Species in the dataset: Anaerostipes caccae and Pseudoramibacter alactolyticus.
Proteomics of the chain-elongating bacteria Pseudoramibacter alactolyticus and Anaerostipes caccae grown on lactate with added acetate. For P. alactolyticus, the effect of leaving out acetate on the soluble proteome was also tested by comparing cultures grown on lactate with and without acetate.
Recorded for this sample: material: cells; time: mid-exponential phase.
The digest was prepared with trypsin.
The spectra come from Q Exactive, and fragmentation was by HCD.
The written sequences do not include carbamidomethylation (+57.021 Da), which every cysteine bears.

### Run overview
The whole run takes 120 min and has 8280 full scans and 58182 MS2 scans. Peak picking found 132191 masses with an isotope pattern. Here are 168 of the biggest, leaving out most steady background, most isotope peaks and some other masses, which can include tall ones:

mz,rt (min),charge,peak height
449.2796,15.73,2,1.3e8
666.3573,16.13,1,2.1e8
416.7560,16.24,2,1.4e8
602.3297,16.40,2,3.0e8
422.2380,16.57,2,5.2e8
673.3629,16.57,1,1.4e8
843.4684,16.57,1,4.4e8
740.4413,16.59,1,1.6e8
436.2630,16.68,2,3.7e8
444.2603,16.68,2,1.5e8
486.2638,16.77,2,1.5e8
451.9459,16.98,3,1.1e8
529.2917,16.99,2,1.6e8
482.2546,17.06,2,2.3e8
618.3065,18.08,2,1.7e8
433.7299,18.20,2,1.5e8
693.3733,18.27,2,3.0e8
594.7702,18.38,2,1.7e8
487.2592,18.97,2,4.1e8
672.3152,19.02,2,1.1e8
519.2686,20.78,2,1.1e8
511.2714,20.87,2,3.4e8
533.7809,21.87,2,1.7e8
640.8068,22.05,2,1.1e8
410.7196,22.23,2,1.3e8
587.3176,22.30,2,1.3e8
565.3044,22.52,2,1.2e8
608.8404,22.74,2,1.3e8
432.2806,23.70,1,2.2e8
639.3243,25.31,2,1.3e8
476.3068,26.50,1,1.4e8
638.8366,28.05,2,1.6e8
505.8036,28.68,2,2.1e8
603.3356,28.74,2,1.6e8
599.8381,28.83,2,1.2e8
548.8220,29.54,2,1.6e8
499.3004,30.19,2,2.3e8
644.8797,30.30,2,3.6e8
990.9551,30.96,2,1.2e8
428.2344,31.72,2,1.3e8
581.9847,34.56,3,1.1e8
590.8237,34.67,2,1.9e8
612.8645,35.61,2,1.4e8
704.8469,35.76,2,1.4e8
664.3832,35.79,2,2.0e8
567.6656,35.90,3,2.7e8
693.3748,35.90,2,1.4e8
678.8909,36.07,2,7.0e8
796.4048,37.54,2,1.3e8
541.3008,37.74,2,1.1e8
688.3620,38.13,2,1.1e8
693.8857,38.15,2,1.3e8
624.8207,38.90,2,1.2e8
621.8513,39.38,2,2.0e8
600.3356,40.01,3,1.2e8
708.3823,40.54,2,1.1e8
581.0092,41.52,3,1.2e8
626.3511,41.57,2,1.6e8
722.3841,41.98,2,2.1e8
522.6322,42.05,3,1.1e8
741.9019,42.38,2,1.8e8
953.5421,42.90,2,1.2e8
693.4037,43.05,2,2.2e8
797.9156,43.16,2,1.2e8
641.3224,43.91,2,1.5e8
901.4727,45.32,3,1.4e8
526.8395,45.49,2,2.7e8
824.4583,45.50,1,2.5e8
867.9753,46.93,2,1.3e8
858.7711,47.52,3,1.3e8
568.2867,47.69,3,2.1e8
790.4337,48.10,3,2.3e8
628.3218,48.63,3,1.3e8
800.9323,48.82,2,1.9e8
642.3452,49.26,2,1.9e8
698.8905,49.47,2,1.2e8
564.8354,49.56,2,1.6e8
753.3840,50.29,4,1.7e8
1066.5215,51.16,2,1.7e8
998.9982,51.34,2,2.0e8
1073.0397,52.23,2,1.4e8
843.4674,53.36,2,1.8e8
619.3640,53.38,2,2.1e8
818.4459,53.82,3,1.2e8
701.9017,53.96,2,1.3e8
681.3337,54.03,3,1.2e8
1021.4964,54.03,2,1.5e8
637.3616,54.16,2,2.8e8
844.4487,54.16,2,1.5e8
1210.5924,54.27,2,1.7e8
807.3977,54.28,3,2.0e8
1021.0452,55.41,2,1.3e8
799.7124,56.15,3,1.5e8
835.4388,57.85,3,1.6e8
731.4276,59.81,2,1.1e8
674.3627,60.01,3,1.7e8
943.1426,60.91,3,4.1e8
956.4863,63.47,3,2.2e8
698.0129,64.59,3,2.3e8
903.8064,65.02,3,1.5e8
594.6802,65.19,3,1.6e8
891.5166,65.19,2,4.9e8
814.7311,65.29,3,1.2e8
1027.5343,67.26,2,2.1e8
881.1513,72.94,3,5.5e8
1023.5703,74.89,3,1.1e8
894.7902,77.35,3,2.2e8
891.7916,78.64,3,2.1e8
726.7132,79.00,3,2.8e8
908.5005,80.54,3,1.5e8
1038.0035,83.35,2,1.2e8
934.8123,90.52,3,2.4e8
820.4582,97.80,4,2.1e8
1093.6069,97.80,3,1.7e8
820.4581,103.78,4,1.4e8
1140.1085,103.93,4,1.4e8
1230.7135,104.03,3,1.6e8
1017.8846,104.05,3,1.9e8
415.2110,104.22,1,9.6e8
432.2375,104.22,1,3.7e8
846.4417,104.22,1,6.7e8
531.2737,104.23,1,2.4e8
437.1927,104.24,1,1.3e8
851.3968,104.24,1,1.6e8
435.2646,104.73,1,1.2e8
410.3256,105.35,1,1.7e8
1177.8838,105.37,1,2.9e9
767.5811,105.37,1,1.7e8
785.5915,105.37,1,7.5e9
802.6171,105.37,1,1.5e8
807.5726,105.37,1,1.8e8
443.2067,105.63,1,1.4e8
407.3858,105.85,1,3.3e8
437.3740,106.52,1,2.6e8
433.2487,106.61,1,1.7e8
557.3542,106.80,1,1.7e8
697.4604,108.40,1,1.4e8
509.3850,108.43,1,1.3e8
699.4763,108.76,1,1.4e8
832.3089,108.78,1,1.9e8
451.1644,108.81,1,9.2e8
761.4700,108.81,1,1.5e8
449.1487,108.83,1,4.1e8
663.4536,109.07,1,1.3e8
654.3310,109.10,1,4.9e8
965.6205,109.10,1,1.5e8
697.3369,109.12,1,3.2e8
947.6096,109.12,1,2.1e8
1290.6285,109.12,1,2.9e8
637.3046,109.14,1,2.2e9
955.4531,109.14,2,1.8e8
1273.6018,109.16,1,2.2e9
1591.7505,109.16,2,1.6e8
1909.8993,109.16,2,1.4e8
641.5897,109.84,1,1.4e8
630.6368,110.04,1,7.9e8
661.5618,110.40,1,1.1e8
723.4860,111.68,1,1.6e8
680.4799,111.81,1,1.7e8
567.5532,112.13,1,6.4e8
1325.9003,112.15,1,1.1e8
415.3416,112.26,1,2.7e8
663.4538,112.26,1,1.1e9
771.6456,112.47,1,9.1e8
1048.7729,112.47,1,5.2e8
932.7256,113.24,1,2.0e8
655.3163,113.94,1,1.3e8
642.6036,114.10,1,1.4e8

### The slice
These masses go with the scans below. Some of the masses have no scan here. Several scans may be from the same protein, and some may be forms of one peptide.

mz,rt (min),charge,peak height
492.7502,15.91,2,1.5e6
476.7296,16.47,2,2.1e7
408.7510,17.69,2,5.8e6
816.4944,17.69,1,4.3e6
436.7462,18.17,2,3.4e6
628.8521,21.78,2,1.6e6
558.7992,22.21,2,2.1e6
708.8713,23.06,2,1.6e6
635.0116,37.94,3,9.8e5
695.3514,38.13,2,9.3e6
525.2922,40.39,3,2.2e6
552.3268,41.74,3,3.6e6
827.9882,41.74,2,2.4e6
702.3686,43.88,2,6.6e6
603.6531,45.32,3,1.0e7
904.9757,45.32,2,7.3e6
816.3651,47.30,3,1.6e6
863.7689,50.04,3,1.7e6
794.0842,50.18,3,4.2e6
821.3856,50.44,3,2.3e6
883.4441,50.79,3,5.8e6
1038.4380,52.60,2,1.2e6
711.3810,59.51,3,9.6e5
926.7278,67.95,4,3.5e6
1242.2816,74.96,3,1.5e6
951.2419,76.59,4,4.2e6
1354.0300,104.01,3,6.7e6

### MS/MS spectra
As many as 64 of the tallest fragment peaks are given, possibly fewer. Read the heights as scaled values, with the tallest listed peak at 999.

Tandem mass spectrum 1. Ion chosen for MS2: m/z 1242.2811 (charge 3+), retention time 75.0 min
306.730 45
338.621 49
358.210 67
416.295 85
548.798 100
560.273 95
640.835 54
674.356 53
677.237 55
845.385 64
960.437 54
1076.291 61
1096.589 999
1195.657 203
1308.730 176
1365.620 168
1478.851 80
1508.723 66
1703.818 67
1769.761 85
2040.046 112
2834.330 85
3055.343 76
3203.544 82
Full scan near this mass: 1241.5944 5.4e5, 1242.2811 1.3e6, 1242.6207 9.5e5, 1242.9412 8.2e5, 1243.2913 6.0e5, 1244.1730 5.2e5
Top hit: YGVPFISDLSFDEVDPADYDGILVPGGWAPDKLR selected as M+1
ID confidence: 0.60
Other contenders: n/a
From: Intracellular protease, PfpI family (HMP0721_2268, E6MJT3), if the peptide is right
Labelled peaks: 358.210 [int(PFI)], 416.295 [y3], 548.798 [y10^2], 560.273 [int(PFISD)], 1096.589 [y10], 1195.657 [y11], 1308.730 [y12], 1478.851 [y14], 2040.046 [y19]

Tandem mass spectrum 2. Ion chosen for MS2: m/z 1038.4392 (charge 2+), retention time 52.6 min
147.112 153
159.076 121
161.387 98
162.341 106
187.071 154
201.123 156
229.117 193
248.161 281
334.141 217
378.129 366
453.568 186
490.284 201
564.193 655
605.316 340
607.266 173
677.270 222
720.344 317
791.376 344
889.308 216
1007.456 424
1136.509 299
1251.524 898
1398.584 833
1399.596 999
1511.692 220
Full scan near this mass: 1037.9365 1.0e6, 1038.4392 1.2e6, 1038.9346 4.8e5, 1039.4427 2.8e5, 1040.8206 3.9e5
Top hit: DAFDDLFDESEADDELTK selected as M+1
ID confidence: 0.99
Other contenders: n/a
From: Putative cell envelope integrity inner membrane protein TolA (HMP0721_1719, E6MI14)
Labelled peaks: 147.112 [y1], 159.076 [a2], 187.071 [b2], 201.123 [int(DL-28)], 229.117 [int(DL)], 248.161 [y2], 334.141 [b3], 378.129 [int(FDD)], 490.284 [y4], 564.193 [b5], 605.316 [y5], 677.270 [b6], 720.344 [y6], 791.376 [y7], 1007.456 [y9], 1136.509 [y10], 1251.524 [y11], 1398.584 [y12], 1399.596 [y12 iso1], 1511.692 [y13]

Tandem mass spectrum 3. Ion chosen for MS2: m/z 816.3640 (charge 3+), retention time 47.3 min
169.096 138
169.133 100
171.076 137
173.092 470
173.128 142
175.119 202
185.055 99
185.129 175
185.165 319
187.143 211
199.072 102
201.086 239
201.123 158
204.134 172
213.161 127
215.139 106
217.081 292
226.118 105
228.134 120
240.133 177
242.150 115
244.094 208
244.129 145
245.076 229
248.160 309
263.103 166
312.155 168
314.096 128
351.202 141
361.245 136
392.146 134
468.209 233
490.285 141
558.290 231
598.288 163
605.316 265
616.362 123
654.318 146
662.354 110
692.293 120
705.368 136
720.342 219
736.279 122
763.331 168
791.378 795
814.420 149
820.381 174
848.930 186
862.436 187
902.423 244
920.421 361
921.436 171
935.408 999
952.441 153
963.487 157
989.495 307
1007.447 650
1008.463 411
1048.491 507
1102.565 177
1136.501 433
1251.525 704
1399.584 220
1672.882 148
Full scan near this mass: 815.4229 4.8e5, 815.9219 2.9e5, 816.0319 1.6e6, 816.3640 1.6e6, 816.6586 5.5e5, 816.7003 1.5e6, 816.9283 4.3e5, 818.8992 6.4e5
Top hit: TAAKDAFDDLFDESEADDELTK selected as M+1
ID confidence: 0.99
Other contenders: n/a
From: Putative cell envelope integrity inner membrane protein TolA (HMP0721_1719, E6MI14)
Labelled peaks: 173.092 [b2], 187.143 [int(LT-28)], 199.072 [int(ES-18)], 201.086 [int(EA)], 215.139 [int(LT)], 217.081 [int(ES)], 226.118 [b3-18], 244.129 [b3], 245.076 [int(DE)], 248.160 [y2], 263.103 [int(FD)], 361.245 [y3], 392.146 [int(FDE)], 468.209 [b9^2], 490.285 [y4], 558.290 [b6], 598.288 [b11^2], 605.316 [y5], 705.368 [b7], 720.342 [y6], 791.378 [y7], 820.381 [b8], 902.423 [y8-18], 920.421 [y8], 935.408 [b9], 1007.447 [y9], 1048.491 [b10], 1136.501 [y10], 1251.525 [y11]

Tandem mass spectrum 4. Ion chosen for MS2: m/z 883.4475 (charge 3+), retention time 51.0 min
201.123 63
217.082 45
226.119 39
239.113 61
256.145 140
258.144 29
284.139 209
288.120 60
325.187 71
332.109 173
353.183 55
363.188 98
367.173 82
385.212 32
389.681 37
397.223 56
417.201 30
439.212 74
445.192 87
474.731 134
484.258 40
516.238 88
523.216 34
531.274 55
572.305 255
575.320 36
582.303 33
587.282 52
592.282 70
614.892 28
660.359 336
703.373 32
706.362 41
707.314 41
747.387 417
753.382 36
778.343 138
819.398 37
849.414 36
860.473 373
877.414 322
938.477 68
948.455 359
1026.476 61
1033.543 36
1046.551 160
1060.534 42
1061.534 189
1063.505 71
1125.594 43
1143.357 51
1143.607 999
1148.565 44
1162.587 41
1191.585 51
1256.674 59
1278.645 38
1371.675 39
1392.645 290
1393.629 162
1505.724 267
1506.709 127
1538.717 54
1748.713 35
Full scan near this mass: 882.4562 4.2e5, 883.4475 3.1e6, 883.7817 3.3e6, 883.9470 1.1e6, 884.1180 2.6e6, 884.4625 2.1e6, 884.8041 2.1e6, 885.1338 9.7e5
Top hit: THQPQDAVALSEDIPWISPSISEK
ID confidence: 0.99
Other contenders: n/a
From: Putative cell envelope integrity inner membrane protein TolA (HMP0721_1719, E6MI14)
Labelled peaks: 201.123 [int(LS)], 217.082 [int(SE)], 226.119 [int(QP)], 239.113 [b2], 256.145 [int(PW-28)], 258.144 [y2-18], 284.139 [int(PW)], 332.109 [int(SED)], 363.188 [y3], 367.173 [b3], 389.681 [b7^2], 397.223 [int(IPW)], 417.201 [int(SISE)], 439.212 [b8^2], 445.192 [int(LSED)], 474.731 [b9^2], 484.258 [int(PWIS)], 531.274 [b10^2], 572.305 [y10^2], 592.282 [b5], 660.359 [y6], 707.314 [b6], 747.387 [y7], 778.343 [b7], 860.473 [y8], 877.414 [b8], 948.455 [b9], 1033.543 [a10], 1046.551 [y9], 1061.534 [b10], 1125.594 [y10-18], 1143.607 [y10], 1148.565 [b11], 1256.674 [y11], 1392.645 [b13], 1505.724 [b14]

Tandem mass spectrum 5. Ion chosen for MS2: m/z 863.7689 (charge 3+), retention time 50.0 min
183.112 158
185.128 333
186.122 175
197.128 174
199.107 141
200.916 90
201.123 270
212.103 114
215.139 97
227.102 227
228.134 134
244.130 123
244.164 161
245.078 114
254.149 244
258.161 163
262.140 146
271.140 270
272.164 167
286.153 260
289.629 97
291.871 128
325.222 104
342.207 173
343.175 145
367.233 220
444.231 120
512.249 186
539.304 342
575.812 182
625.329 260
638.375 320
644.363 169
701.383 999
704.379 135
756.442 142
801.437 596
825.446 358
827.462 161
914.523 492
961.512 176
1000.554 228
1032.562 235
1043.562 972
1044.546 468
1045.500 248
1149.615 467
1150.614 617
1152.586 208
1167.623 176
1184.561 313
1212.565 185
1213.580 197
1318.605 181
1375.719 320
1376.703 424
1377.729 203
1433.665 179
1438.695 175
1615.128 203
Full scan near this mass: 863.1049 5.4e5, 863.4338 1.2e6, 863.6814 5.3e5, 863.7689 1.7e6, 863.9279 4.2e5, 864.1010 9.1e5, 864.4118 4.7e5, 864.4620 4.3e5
Top hit: VWGFDKEVNENNIEIYVHNLR selected as M+1
ID confidence: 0.85
Other contenders: n/a
From: Stage 0 sporulation protein A homolog (HMP0721_0554, E6MEX1)
Labelled peaks: 258.161 [a2], 286.153 [b2], 343.175 [b3], 539.304 [y4], 638.375 [y5], 801.437 [y6], 914.523 [y7], 1043.562 [y8], 1318.605 [b11]

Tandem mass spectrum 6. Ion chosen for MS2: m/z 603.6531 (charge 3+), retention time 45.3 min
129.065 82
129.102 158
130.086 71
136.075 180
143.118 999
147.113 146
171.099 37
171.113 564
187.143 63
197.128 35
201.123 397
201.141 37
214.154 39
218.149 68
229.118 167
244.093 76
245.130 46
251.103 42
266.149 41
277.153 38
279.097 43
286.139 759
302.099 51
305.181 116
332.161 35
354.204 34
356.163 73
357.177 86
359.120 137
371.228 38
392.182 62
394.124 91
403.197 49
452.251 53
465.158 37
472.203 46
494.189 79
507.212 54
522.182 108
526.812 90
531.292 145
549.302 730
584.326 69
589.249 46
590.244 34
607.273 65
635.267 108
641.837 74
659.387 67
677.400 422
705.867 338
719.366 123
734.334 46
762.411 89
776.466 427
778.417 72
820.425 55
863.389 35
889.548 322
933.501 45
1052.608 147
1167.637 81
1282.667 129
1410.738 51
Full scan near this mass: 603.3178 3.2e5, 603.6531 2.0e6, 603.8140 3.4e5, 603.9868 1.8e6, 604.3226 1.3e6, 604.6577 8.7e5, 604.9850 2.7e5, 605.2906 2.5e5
Top hit: GLDLGADDYLVKPFSAK
ID confidence: 0.99
Other contenders: n/a
From: Stage 0 sporulation protein A homolog (HMP0721_0554, E6MEX1)
Labelled peaks: 129.065 [int(GA)], 129.102 [y1-18], 130.086 [y1-17], 136.075 [immonium Y], 143.118 [a2], 147.113 [y1], 171.113 [b2], 201.123 [y2-17], 218.149 [y2], 229.118 [int(LD)], 244.093 [int(GAD)], 245.130 [int(PF)], 251.103 [int(DY-28)], 266.149 [y5-18^2], 277.153 [int(YL)], 279.097 [int(DY)], 286.139 [b3], 302.099 [int(ADD)], 305.181 [y3], 332.161 [int(PFS)], 357.177 [int(DLGA)], 359.120 [int(GADD)], 392.182 [int(DYL)], 394.124 [int(DDY)], 403.197 [int(PFSA)], 452.251 [y4], 465.158 [int(ADDY)], 507.212 [int(DDYL)], 526.812 [y9^2], 531.292 [y5-18], 549.302 [y5], 584.326 [y10^2], 641.837 [y11^2], 659.387 [y6-18], 677.400 [y6], 705.867 [y13^2], 762.411 [y14^2], 776.466 [y7], 889.548 [y8], 1052.608 [y9], 1167.637 [y10], 1282.667 [y11], 1410.738 [y13]

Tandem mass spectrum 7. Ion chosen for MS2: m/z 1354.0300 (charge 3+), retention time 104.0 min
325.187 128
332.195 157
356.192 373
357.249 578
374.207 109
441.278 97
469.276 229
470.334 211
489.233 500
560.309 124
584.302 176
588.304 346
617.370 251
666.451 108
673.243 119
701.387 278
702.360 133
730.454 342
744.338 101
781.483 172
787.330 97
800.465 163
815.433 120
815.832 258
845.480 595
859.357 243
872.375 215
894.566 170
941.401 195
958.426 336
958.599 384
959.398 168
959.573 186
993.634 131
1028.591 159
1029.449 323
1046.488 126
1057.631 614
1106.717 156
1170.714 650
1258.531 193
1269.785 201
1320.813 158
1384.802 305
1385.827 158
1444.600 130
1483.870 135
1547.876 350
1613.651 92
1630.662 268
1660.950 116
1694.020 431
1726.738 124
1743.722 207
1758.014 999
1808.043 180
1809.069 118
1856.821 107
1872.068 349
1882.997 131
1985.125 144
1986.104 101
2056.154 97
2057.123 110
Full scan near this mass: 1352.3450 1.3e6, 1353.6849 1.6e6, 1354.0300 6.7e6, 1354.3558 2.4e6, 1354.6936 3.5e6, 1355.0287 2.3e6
Top hit: IQNIDCDVANDGEEGLLFALNPIYDVIVLDIM(+15.99)LPLK selected as M+1
ID confidence: 0.99
Other contenders: n/a
From: Stage 0 sporulation protein A homolog (HMP0721_0554, E6MEX1)
Labelled peaks: 325.187 [int(LNP)], 332.195 [int(LFA)], 356.192 [b3], 357.249 [y3], 374.207 [int(PIY)], 441.278 [a4], 469.276 [b4], 470.334 [y4], 489.233 [int(PIYD)], 584.302 [b5], 588.304 [int(PIYDV)], 617.370 [y5], 666.451 [y6-64], 701.387 [int(PIYDVI)], 730.454 [y6], 744.338 [b6], 781.483 [y7-64], 845.480 [y7], 859.357 [b7], 894.566 [y8-64], 941.401 [b8-17], 958.426 [b8], 993.634 [y9-64], 1028.591 [y18^2], 1029.449 [b9], 1057.631 [y9], 1106.717 [y10-64], 1170.714 [y10], 1258.531 [b11], 1269.785 [y11], 1320.813 [y12-64], 1384.802 [y12], 1444.600 [b13], 1483.870 [y13-64], 1547.876 [y13], 1613.651 [b15-17], 1630.662 [b15], 1660.950 [y14], 1694.020 [y15-64], 1726.738 [b16-17], 1743.722 [b16], 1758.014 [y15], 1808.043 [y16-64], 1856.821 [b17], 1872.068 [y16], 1985.125 [y17], 2056.154 [y18]

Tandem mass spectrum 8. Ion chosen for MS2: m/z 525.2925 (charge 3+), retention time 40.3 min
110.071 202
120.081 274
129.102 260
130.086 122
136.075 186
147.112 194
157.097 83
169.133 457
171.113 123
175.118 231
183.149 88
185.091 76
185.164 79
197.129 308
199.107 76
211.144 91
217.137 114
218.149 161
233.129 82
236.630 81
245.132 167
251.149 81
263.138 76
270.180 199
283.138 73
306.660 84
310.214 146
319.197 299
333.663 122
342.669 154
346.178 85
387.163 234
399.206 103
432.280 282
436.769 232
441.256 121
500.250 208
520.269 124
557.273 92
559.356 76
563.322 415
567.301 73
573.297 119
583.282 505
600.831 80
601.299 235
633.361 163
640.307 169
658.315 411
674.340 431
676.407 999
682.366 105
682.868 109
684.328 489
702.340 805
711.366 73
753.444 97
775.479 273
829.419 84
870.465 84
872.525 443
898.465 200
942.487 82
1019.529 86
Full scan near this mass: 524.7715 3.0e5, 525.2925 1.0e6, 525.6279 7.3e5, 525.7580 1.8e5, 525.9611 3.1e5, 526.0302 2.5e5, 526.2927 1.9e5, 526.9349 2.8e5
Top hit: DRDITTPVLMLTAK
ID confidence: 0.99
Other contenders: n/a
From: Stage 0 sporulation protein A homolog (HMP0721_0554, E6MEX1)
Labelled peaks: 129.102 [y1-18], 130.086 [y1-17], 147.112 [y1], 169.133 [int(PV-28)], 171.113 [int(TP-28)], 197.129 [int(PV)], 199.107 [int(TP)], 217.137 [int(LM-28)], 218.149 [y2], 245.132 [int(LM)], 310.214 [int(PVL)], 319.197 [y3], 342.669 [b6-18^2], 346.178 [int(MLT)], 387.163 [b3], 432.280 [y4], 436.769 [y8^2], 441.256 [int(PVLM)], 500.250 [b4], 563.322 [y5], 573.297 [a5], 583.282 [b5-18], 601.299 [b5], 676.407 [y6], 684.328 [b6-18], 702.340 [b6], 775.479 [y7], 870.465 [a8], 872.525 [y8], 898.465 [b8]

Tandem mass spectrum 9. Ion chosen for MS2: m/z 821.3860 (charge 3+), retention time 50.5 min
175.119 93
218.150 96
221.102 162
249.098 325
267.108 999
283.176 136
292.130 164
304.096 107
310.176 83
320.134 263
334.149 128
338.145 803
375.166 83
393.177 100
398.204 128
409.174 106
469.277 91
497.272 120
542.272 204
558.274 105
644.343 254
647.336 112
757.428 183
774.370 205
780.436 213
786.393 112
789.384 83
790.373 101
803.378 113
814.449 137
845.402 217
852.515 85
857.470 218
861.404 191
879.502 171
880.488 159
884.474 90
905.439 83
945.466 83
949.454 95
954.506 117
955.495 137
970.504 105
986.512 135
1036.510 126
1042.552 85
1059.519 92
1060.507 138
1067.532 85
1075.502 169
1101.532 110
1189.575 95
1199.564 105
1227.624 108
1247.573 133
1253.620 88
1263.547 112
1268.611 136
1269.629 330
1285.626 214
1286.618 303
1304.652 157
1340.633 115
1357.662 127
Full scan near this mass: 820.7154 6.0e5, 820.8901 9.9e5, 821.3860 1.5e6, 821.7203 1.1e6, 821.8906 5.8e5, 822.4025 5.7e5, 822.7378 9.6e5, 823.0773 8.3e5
Top hit: no peptide assigned

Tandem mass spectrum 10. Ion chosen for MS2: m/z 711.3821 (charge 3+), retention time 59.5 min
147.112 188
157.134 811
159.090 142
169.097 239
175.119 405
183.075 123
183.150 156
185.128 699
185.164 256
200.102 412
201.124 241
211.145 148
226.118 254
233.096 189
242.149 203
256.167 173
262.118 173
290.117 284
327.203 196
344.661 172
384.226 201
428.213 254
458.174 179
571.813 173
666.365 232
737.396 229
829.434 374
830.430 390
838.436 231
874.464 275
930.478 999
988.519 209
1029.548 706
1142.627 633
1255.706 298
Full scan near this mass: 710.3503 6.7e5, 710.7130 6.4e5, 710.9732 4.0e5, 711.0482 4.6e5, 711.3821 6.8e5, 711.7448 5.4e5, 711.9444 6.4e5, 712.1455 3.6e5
Top hit: ALAQAGMTMIIVTHEIGFAR selected as M+2
ID confidence: 0.99
Other contenders: n/a
From: ABC transporter, ATP-binding protein (HMP0721_0563, E6MEY0)
Labelled peaks: 157.134 [a2], 175.119 [y1], 185.128 [b2], 200.102 [int(AQ)], 201.124 [int(VT)], 233.096 [int(MT)], 256.167 [b3], 290.117 [int(GMT)], 384.226 [b4], 571.813 [y10^2], 829.434 [y7], 830.430 [y7 iso1], 838.436 [y15^2], 930.478 [y8], 1029.548 [y9], 1142.627 [y10], 1255.706 [y11]

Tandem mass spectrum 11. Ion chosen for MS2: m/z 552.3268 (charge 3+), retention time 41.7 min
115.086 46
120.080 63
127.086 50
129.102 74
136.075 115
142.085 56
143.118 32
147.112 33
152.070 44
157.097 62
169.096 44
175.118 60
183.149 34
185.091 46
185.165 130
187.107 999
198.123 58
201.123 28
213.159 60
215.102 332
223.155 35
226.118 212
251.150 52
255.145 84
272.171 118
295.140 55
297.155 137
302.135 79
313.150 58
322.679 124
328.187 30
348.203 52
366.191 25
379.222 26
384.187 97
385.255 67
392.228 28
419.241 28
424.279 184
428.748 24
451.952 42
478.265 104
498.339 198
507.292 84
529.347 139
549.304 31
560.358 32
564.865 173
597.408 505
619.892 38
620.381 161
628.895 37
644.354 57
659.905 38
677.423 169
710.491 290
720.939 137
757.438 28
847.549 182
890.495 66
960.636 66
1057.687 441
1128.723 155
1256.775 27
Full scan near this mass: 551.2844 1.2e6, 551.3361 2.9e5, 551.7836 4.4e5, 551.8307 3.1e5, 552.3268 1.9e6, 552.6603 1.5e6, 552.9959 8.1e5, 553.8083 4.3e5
Top hit: DVSPQAPIHIVIIPR
ID confidence: 0.99
Other contenders: n/a
From: Histidine triad domain protein (HMP0721_0671, E6MF88)
Labelled peaks: 157.097 [int(SP-28)], 169.096 [int(AP)], 175.118 [y1], 185.091 [int(SP)], 187.107 [a2], 198.123 [int(PQ-28)], 215.102 [b2], 223.155 [int(IH-28)], 226.118 [int(PQ)], 251.150 [int(IH)], 255.145 [y2-17], 272.171 [y2], 295.140 [int(SPQ-18)], 297.155 [int(PQA)], 302.135 [b3], 313.150 [int(SPQ)], 348.203 [int(PIH)], 384.187 [int(SPQA)], 385.255 [y3], 419.241 [int(APIH)], 424.279 [y7^2], 451.952 [y12^3], 498.339 [y4], 507.292 [int(PQAPI)], 529.347 [y9^2], 560.358 [int(PIHIV)], 564.865 [y10^2], 597.408 [y5], 620.381 [y11-17^2], 628.895 [y11^2], 644.354 [int(PQAPIH)], 677.423 [y12^2], 710.491 [y6], 720.939 [y13^2], 847.549 [y7], 960.636 [y8], 1057.687 [y9], 1128.723 [y10], 1256.775 [y11]
Probable second peptide in the scan: VIDLLAPYAK [z=2] - 147.112 [y1], 213.159 [b2], 328.187 [b3], 478.265 [y4], 549.304 [y5], 890.495 [y8]

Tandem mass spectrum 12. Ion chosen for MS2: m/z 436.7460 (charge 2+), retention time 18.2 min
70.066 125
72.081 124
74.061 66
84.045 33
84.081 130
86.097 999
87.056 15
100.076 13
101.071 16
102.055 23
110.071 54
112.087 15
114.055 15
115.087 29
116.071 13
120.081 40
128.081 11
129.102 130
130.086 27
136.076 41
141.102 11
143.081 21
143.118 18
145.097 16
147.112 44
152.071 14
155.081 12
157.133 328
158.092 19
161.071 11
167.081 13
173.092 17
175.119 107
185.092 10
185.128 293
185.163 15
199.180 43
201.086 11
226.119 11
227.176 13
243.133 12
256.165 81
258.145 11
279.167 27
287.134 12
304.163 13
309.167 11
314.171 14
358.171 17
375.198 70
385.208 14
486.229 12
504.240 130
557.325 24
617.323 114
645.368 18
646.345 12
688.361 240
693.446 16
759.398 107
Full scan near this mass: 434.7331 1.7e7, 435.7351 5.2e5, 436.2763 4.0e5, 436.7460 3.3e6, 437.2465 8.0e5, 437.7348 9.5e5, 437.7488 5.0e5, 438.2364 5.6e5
Top hit: LAALEAER
ID confidence: 0.99
Other contenders: n/a
From: Putative cell envelope integrity inner membrane protein TolA (HMP0721_1719, E6MI14)
Labelled peaks: 84.045 [immonium E-18], 86.097 [immonium L/I], 102.055 [immonium E], 112.087 [immonium R-17], 115.087 [int(AA-28)], 143.081 [int(AA)], 157.133 [a2], 158.092 [y1-17], 173.092 [int(EA-28)], 175.119 [y1], 185.128 [b2], 201.086 [int(EA)], 243.133 [int(LE)], 256.165 [b3], 287.134 [y2-17], 304.163 [y2], 309.167 [y5^2], 314.171 [int(ALE)], 358.171 [y3-17], 375.198 [y3], 385.208 [int(AALE)], 486.229 [y4-18], 504.240 [y4], 617.323 [y5], 688.361 [y6], 759.398 [y7]

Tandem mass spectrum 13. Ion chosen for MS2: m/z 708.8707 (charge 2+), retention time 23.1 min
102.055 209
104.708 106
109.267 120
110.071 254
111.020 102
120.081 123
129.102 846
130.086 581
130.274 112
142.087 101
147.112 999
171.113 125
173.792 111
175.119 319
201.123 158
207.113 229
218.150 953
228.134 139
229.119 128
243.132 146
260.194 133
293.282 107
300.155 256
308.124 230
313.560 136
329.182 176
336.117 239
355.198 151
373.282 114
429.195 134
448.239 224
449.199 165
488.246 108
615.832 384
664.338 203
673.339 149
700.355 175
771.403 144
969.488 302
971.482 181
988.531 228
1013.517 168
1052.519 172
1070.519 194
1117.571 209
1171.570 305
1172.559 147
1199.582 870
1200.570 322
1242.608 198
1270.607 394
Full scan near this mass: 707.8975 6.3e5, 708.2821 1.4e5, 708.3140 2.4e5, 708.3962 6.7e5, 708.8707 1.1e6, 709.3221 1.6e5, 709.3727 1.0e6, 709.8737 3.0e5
Top hit: ADLEALRAETEAK
ID confidence: 0.99
Other contenders: n/a
From: Putative cell envelope integrity inner membrane protein TolA (HMP0721_1719, E6MI14)
Labelled peaks: 102.055 [immonium E], 129.102 [y1-18], 130.086 [y1-17], 147.112 [y1], 201.123 [y2-17], 218.150 [y2], 243.132 [int(LE)], 300.155 [b3], 329.182 [y3-18], 429.195 [b4], 448.239 [y4], 615.832 [y11^2], 664.338 [y12-18^2], 673.339 [y12^2], 700.355 [precursor-17^2], 969.488 [b9], 988.531 [y9], 1052.519 [b10-18], 1070.519 [b10], 1117.571 [y10], 1199.582 [b11], 1270.607 [b12]

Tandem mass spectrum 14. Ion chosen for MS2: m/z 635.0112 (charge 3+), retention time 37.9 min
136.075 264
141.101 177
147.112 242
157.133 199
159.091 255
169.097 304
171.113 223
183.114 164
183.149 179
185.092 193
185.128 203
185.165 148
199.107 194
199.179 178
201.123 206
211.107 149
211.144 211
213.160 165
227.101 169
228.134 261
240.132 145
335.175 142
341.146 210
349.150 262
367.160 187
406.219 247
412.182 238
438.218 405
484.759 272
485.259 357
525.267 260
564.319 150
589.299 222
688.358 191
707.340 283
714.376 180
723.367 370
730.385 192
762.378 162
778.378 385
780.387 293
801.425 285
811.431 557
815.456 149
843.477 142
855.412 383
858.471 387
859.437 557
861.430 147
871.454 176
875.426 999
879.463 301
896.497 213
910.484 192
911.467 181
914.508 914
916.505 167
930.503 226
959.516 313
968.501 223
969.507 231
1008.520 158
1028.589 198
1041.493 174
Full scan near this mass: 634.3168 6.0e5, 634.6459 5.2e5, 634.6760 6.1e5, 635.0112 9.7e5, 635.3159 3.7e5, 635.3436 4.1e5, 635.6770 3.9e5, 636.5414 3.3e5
Top hit: KHYTSILAIPAGDAIM(+15.99)GK selected as M+1
ID confidence: 0.90
Other contenders: n/a
From: Histidine triad domain protein (HMP0721_0671, E6MF88)
Labelled peaks: 136.075 [immonium Y], 147.112 [y1], 341.146 [int(PAGD)], 406.219 [y9-64^2], 412.182 [int(PAGDA)], 438.218 [y9^2], 525.267 [int(PAGDAI)], 707.340 [y7], 714.376 [y8-64], 730.385 [b6], 778.378 [y8], 811.431 [y9-64], 843.477 [b7], 875.426 [y9], 896.497 [b8-18], 914.508 [b8]

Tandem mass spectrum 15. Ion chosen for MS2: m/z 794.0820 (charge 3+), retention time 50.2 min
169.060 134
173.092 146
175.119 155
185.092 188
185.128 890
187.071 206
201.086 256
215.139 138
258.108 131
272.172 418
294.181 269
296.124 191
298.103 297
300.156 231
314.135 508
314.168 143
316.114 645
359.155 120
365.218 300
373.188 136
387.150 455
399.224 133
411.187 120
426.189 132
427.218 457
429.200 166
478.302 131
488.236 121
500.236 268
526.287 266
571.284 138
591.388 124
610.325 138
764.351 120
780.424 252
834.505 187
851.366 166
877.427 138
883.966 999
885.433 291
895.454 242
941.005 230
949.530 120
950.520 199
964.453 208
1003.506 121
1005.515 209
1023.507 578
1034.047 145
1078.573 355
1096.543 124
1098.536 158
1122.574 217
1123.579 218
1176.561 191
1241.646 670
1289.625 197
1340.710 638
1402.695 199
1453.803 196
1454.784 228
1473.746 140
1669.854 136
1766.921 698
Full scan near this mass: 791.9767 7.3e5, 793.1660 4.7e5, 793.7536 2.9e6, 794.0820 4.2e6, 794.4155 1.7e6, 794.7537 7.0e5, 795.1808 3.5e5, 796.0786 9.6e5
Top hit: IAEGEIPSEIVYEDKDIIAFK selected as M+1
ID confidence: 0.99
Other contenders: n/a
From: Histidine triad domain protein (HMP0721_0671, E6MF88)
Labelled peaks: 185.128 [b2], 258.108 [int(AEG)], 294.181 [y2], 296.124 [int(PSE-18)], 298.103 [int(EGE-18)], 300.156 [int(GEI)], 314.135 [int(PSE)], 314.168 [b3], 316.114 [int(EGE)], 359.155 [int(DKD)], 365.218 [y3], 387.150 [int(AEGE)], 427.218 [int(EIPS)], 429.200 [int(EGEI)], 478.302 [y4], 500.236 [b5], 526.287 [int(PSEIV)], 591.388 [y5], 834.505 [y7], 883.966 [y15^2], 949.530 [y8], 1078.573 [y9], 1241.646 [y10], 1340.710 [y11], 1453.803 [y12], 1669.854 [y14], 1766.921 [y15]

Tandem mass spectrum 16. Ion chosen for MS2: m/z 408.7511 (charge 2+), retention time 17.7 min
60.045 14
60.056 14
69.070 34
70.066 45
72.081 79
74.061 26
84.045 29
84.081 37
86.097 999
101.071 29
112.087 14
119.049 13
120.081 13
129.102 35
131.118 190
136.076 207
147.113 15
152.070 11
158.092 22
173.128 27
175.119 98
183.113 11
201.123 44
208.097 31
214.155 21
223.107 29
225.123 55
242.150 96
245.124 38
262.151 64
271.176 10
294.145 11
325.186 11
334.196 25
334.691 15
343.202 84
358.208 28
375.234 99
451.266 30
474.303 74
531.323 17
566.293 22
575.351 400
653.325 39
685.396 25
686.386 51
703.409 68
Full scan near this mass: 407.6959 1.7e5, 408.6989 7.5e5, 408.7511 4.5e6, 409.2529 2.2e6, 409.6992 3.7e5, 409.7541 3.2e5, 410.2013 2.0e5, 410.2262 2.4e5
Top hit: IQTVISR
ID confidence: 0.99
Other contenders: n/a
From: Histidine triad domain protein (HMP0721_0671, E6MF88)
Labelled peaks: 60.045 [immonium S], 72.081 [immonium V], 74.061 [immonium T], 84.045 [immonium Q-17], 86.097 [immonium L/I], 101.071 [immonium Q], 112.087 [immonium R-17], 158.092 [y1-17], 173.128 [int(TV-28)], 175.119 [y1], 183.113 [int(TV-18)], 201.123 [int(TV)], 214.155 [a2], 225.123 [b2-17], 242.150 [b2], 245.124 [y2-17], 262.151 [y2], 325.186 [b3-18], 358.208 [y3-17], 375.234 [y3], 474.303 [y4], 575.351 [y5], 685.396 [y6-18], 686.386 [y6-17], 703.409 [y6]

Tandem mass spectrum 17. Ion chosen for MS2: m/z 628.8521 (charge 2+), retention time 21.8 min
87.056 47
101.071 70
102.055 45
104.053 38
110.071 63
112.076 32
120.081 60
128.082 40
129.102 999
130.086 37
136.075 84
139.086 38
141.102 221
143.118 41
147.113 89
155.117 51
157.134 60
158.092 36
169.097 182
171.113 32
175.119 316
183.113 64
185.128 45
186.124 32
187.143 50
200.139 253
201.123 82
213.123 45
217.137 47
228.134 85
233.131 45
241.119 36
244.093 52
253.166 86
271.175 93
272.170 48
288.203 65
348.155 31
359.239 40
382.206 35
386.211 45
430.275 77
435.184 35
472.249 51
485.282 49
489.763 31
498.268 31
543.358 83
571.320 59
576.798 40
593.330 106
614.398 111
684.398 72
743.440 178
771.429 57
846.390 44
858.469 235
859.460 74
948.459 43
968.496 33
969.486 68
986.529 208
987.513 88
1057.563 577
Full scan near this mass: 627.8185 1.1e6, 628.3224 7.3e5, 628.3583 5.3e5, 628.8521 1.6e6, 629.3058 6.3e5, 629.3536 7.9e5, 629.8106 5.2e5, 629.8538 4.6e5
Top hit: AKAQDEALAALR
ID confidence: 0.99
Other contenders: n/a
From: Putative cell envelope integrity inner membrane protein TolA (HMP0721_1719, E6MI14)
Labelled peaks: 101.071 [immonium Q], 102.055 [immonium E], 157.134 [int(AL-28)], 158.092 [y1-17], 175.119 [y1], 183.113 [b2-17], 185.128 [int(AL)], 200.139 [b2], 244.093 [int(QD)], 253.166 [b3-18], 271.175 [b3], 288.203 [y2], 359.239 [y3], 382.206 [b4-17], 430.275 [y4], 543.358 [y5], 593.330 [y11^2], 614.398 [y6], 743.440 [y7], 858.469 [y8], 969.486 [b10], 986.529 [y9], 1057.563 [y10]

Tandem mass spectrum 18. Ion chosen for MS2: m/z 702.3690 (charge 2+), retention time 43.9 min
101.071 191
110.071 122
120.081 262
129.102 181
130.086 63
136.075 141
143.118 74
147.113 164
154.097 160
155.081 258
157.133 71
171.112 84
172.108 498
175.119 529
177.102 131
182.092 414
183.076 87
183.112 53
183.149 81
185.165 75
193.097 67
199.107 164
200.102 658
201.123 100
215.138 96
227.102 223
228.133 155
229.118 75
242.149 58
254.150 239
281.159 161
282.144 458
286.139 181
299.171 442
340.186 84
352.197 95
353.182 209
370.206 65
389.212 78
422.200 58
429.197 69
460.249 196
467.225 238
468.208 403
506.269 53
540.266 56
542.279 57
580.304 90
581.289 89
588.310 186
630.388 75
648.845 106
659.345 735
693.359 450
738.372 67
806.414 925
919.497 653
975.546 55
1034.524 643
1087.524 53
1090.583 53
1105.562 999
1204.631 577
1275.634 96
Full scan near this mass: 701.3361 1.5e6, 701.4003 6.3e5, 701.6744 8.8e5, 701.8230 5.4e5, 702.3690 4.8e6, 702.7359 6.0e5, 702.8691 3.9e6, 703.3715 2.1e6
Top hit: QAVADLFAQAVDR
ID confidence: 0.99
Other contenders: n/a
From: Putative cell envelope integrity inner membrane protein TolA (HMP0721_1719, E6MI14)
Labelled peaks: 101.071 [a1], 120.081 [immonium F], 143.118 [int(AV-28)], 171.112 [int(AV)], 172.108 [a2], 175.119 [y1], 182.092 [b2-18], 183.076 [b2-17], 200.102 [b2], 201.123 [int(DL-28)], 229.118 [int(DL)], 242.149 [int(AVA)], 281.159 [b3-18], 282.144 [b3-17], 286.139 [int(VAD)], 299.171 [b3], 352.197 [b4-18], 353.182 [b4-17], 370.206 [b4], 389.212 [y3], 460.249 [y4], 467.225 [b5-18], 468.208 [b5-17], 580.304 [b6-18], 581.289 [b6-17], 588.310 [y5], 659.345 [y6], 693.359 [precursor-18^2], 806.414 [y7], 919.497 [y8], 1034.524 [y9], 1105.562 [y10], 1204.631 [y11]

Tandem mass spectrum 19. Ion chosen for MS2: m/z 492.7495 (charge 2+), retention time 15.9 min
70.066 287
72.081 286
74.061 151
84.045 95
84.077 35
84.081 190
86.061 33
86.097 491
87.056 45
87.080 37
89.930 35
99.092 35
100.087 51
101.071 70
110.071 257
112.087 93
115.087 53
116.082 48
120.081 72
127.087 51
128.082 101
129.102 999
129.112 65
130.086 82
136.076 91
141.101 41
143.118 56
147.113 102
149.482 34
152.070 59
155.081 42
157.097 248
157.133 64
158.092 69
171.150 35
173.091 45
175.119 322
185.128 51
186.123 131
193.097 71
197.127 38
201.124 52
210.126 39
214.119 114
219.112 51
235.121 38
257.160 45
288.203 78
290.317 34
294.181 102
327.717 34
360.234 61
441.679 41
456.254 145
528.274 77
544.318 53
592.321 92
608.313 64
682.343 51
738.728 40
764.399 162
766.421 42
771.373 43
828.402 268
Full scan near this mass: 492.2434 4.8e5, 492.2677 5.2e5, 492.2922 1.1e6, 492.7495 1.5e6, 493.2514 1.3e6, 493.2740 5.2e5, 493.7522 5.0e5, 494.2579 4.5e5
Top hit: GVGYTM(+15.99)GKR
ID confidence: 0.95
Other contenders: n/a
From: Stage 0 sporulation protein A homolog (HMP0721_0554, E6MEX1)
Labelled peaks: 72.081 [immonium V], 74.061 [immonium T], 84.081 [immonium K-17], 112.087 [immonium R-17], 129.102 [a2], 129.112 [immonium R], 136.076 [immonium Y], 157.097 [b2], 158.092 [y1-17], 175.119 [y1], 186.123 [a3], 214.119 [b3], 360.234 [y3], 544.318 [y5-64], 608.313 [y5], 764.399 [y7-64], 771.373 [y6], 828.402 [y7]

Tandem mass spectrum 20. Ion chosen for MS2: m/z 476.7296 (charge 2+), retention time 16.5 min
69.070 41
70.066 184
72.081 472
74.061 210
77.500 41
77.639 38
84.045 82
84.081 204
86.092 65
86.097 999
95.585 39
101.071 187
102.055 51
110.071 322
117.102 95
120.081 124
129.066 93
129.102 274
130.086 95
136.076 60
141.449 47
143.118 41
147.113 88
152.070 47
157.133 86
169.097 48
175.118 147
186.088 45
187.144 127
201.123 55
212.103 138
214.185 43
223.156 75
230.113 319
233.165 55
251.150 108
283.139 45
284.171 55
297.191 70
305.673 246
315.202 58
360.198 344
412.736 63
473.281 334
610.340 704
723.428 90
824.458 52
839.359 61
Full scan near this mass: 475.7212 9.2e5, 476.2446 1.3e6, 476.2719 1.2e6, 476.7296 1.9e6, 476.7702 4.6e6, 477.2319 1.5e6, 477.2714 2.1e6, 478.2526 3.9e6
Top hit: unidentified
Seems to contain ions of: GATIHIGQR [z=2] - 129.066 [b2], 175.118 [y1], 230.113 [b3], 360.198 [y3], 473.281 [y4], 610.340 [y5], 723.428 [y6]

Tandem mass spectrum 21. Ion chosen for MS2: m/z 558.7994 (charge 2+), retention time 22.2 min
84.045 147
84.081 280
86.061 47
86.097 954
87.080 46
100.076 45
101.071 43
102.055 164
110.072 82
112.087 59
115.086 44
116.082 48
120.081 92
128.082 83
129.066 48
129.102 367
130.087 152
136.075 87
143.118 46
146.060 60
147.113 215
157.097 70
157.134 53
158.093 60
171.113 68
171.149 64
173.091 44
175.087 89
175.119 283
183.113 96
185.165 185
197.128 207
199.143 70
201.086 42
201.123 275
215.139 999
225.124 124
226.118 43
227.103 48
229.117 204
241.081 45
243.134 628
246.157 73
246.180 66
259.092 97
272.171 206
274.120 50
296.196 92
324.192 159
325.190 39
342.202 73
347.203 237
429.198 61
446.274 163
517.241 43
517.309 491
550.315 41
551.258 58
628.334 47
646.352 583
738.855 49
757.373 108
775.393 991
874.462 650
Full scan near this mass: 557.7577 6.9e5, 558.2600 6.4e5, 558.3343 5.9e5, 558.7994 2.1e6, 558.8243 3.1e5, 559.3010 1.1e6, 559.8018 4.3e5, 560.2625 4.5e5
Top hit: ELVEEAVTAR
ID confidence: 0.99
Other contenders: n/a
From: Putative cell envelope integrity inner membrane protein TolA (HMP0721_1719, E6MI14)
Labelled peaks: 84.045 [immonium E-18], 86.097 [immonium L/I], 102.055 [a1], 112.087 [immonium R-17], 143.118 [int(AV-28)], 158.093 [y1-17], 171.113 [int(AV)], 173.091 [int(TA)], 175.119 [y1], 183.113 [int(VT-18)], 201.086 [int(EA)], 201.123 [int(VT)], 215.139 [a2], 225.124 [b2-18], 229.117 [int(VE)], 241.081 [int(EE-18)], 243.134 [b2], 246.157 [y2], 259.092 [int(EE)], 324.192 [b3-18], 342.202 [b3], 347.203 [y3], 429.198 [int(VEEA)], 446.274 [y4], 517.309 [y5], 628.334 [y6-18], 646.352 [y6], 775.393 [y7], 874.462 [y8]

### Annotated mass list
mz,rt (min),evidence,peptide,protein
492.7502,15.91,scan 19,GVGYTM(+15.99)GKR,Stage 0 sporulation protein A homolog (E6MEX1)
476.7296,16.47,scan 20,unassigned,-
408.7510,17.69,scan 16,IQTVISR,Histidine triad domain protein (E6MF88)
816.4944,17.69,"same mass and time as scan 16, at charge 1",IQTVISR,Histidine triad domain protein (E6MF88)
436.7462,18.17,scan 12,LAALEAER,Putative cell envelope integrity inner membrane protein TolA (E6MI14)
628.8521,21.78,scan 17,AKAQDEALAALR,Putative cell envelope integrity inner membrane protein TolA (E6MI14)
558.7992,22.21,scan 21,ELVEEAVTAR,Putative cell envelope integrity inner membrane protein TolA (E6MI14)
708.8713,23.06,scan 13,ADLEALRAETEAK,Putative cell envelope integrity inner membrane protein TolA (E6MI14)
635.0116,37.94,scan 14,KHYTSILAIPAGDAIM(+15.99)GK selected as M+1,Histidine triad domain protein (E6MF88)
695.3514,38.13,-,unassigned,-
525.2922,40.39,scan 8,DRDITTPVLMLTAK,Stage 0 sporulation protein A homolog (E6MEX1)
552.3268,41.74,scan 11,DVSPQAPIHIVIIPR,Histidine triad domain protein (E6MF88)
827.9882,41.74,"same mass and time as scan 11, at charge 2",DVSPQAPIHIVIIPR,Histidine triad domain protein (E6MF88)
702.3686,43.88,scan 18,QAVADLFAQAVDR,Putative cell envelope integrity inner membrane protein TolA (E6MI14)
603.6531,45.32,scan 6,GLDLGADDYLVKPFSAK,Stage 0 sporulation protein A homolog (E6MEX1)
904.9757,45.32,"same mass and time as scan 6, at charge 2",GLDLGADDYLVKPFSAK,Stage 0 sporulation protein A homolog (E6MEX1)
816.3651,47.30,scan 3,TAAKDAFDDLFDESEADDELTK selected as M+1,Putative cell envelope integrity inner membrane protein TolA (E6MI14)
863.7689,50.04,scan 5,VWGFDKEVNENNIEIYVHNLR selected as M+1,Stage 0 sporulation protein A homolog (E6MEX1)
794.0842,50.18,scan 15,IAEGEIPSEIVYEDKDIIAFK selected as M+1,Histidine triad domain protein (E6MF88)
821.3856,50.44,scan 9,unassigned,-
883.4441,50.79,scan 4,THQPQDAVALSEDIPWISPSISEK,Putative cell envelope integrity inner membrane protein TolA (E6MI14)
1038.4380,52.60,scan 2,DAFDDLFDESEADDELTK selected as M+1,Putative cell envelope integrity inner membrane protein TolA (E6MI14)
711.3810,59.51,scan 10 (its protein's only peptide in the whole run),ALAQAGMTMIIVTHEIGFAR selected as M+2,"ABC transporter, ATP-binding protein (E6MEY0) (rests on one peptide)"
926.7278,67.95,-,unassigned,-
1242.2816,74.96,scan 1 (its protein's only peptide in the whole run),YGVPFISDLSFDEVDPADYDGILVPGGWAPDKLR selected as M+1 (uncertain),"Intracellular protease, PfpI family (E6MJT3), if the peptide is right (rests on one peptide)"
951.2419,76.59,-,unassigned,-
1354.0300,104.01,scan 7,IQNIDCDVANDGEEGLLFALNPIYDVIVLDIM(+15.99)LPLK selected as M+1,Stage 0 sporulation protein A homolog (E6MEX1)

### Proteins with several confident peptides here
- Scans 2, 3, 4, 12, 13, 17, 18 and 21: 8 peptides of Putative cell envelope integrity inner membrane protein TolA (HMP0721_1719, E6MI14). These scans cover residues 75-87, 94-103, 163-175, 254-265, 275-282, 400-423 and 736-757 of its 806 residues.
- Scans 5, 6, 7, 8 and 19: 5 peptides of Stage 0 sporulation protein A homolog (HMP0721_0554, E6MEX1). These scans cover residues 4-39, 50-63, 72-88, 161-181 and 196-204 of its 204 residues.
- Scans 11, 14, 15 and 16: 4 peptides of Histidine triad domain protein (HMP0721_0671, E6MF88). These scans cover residues 10-70 of its 114 residues.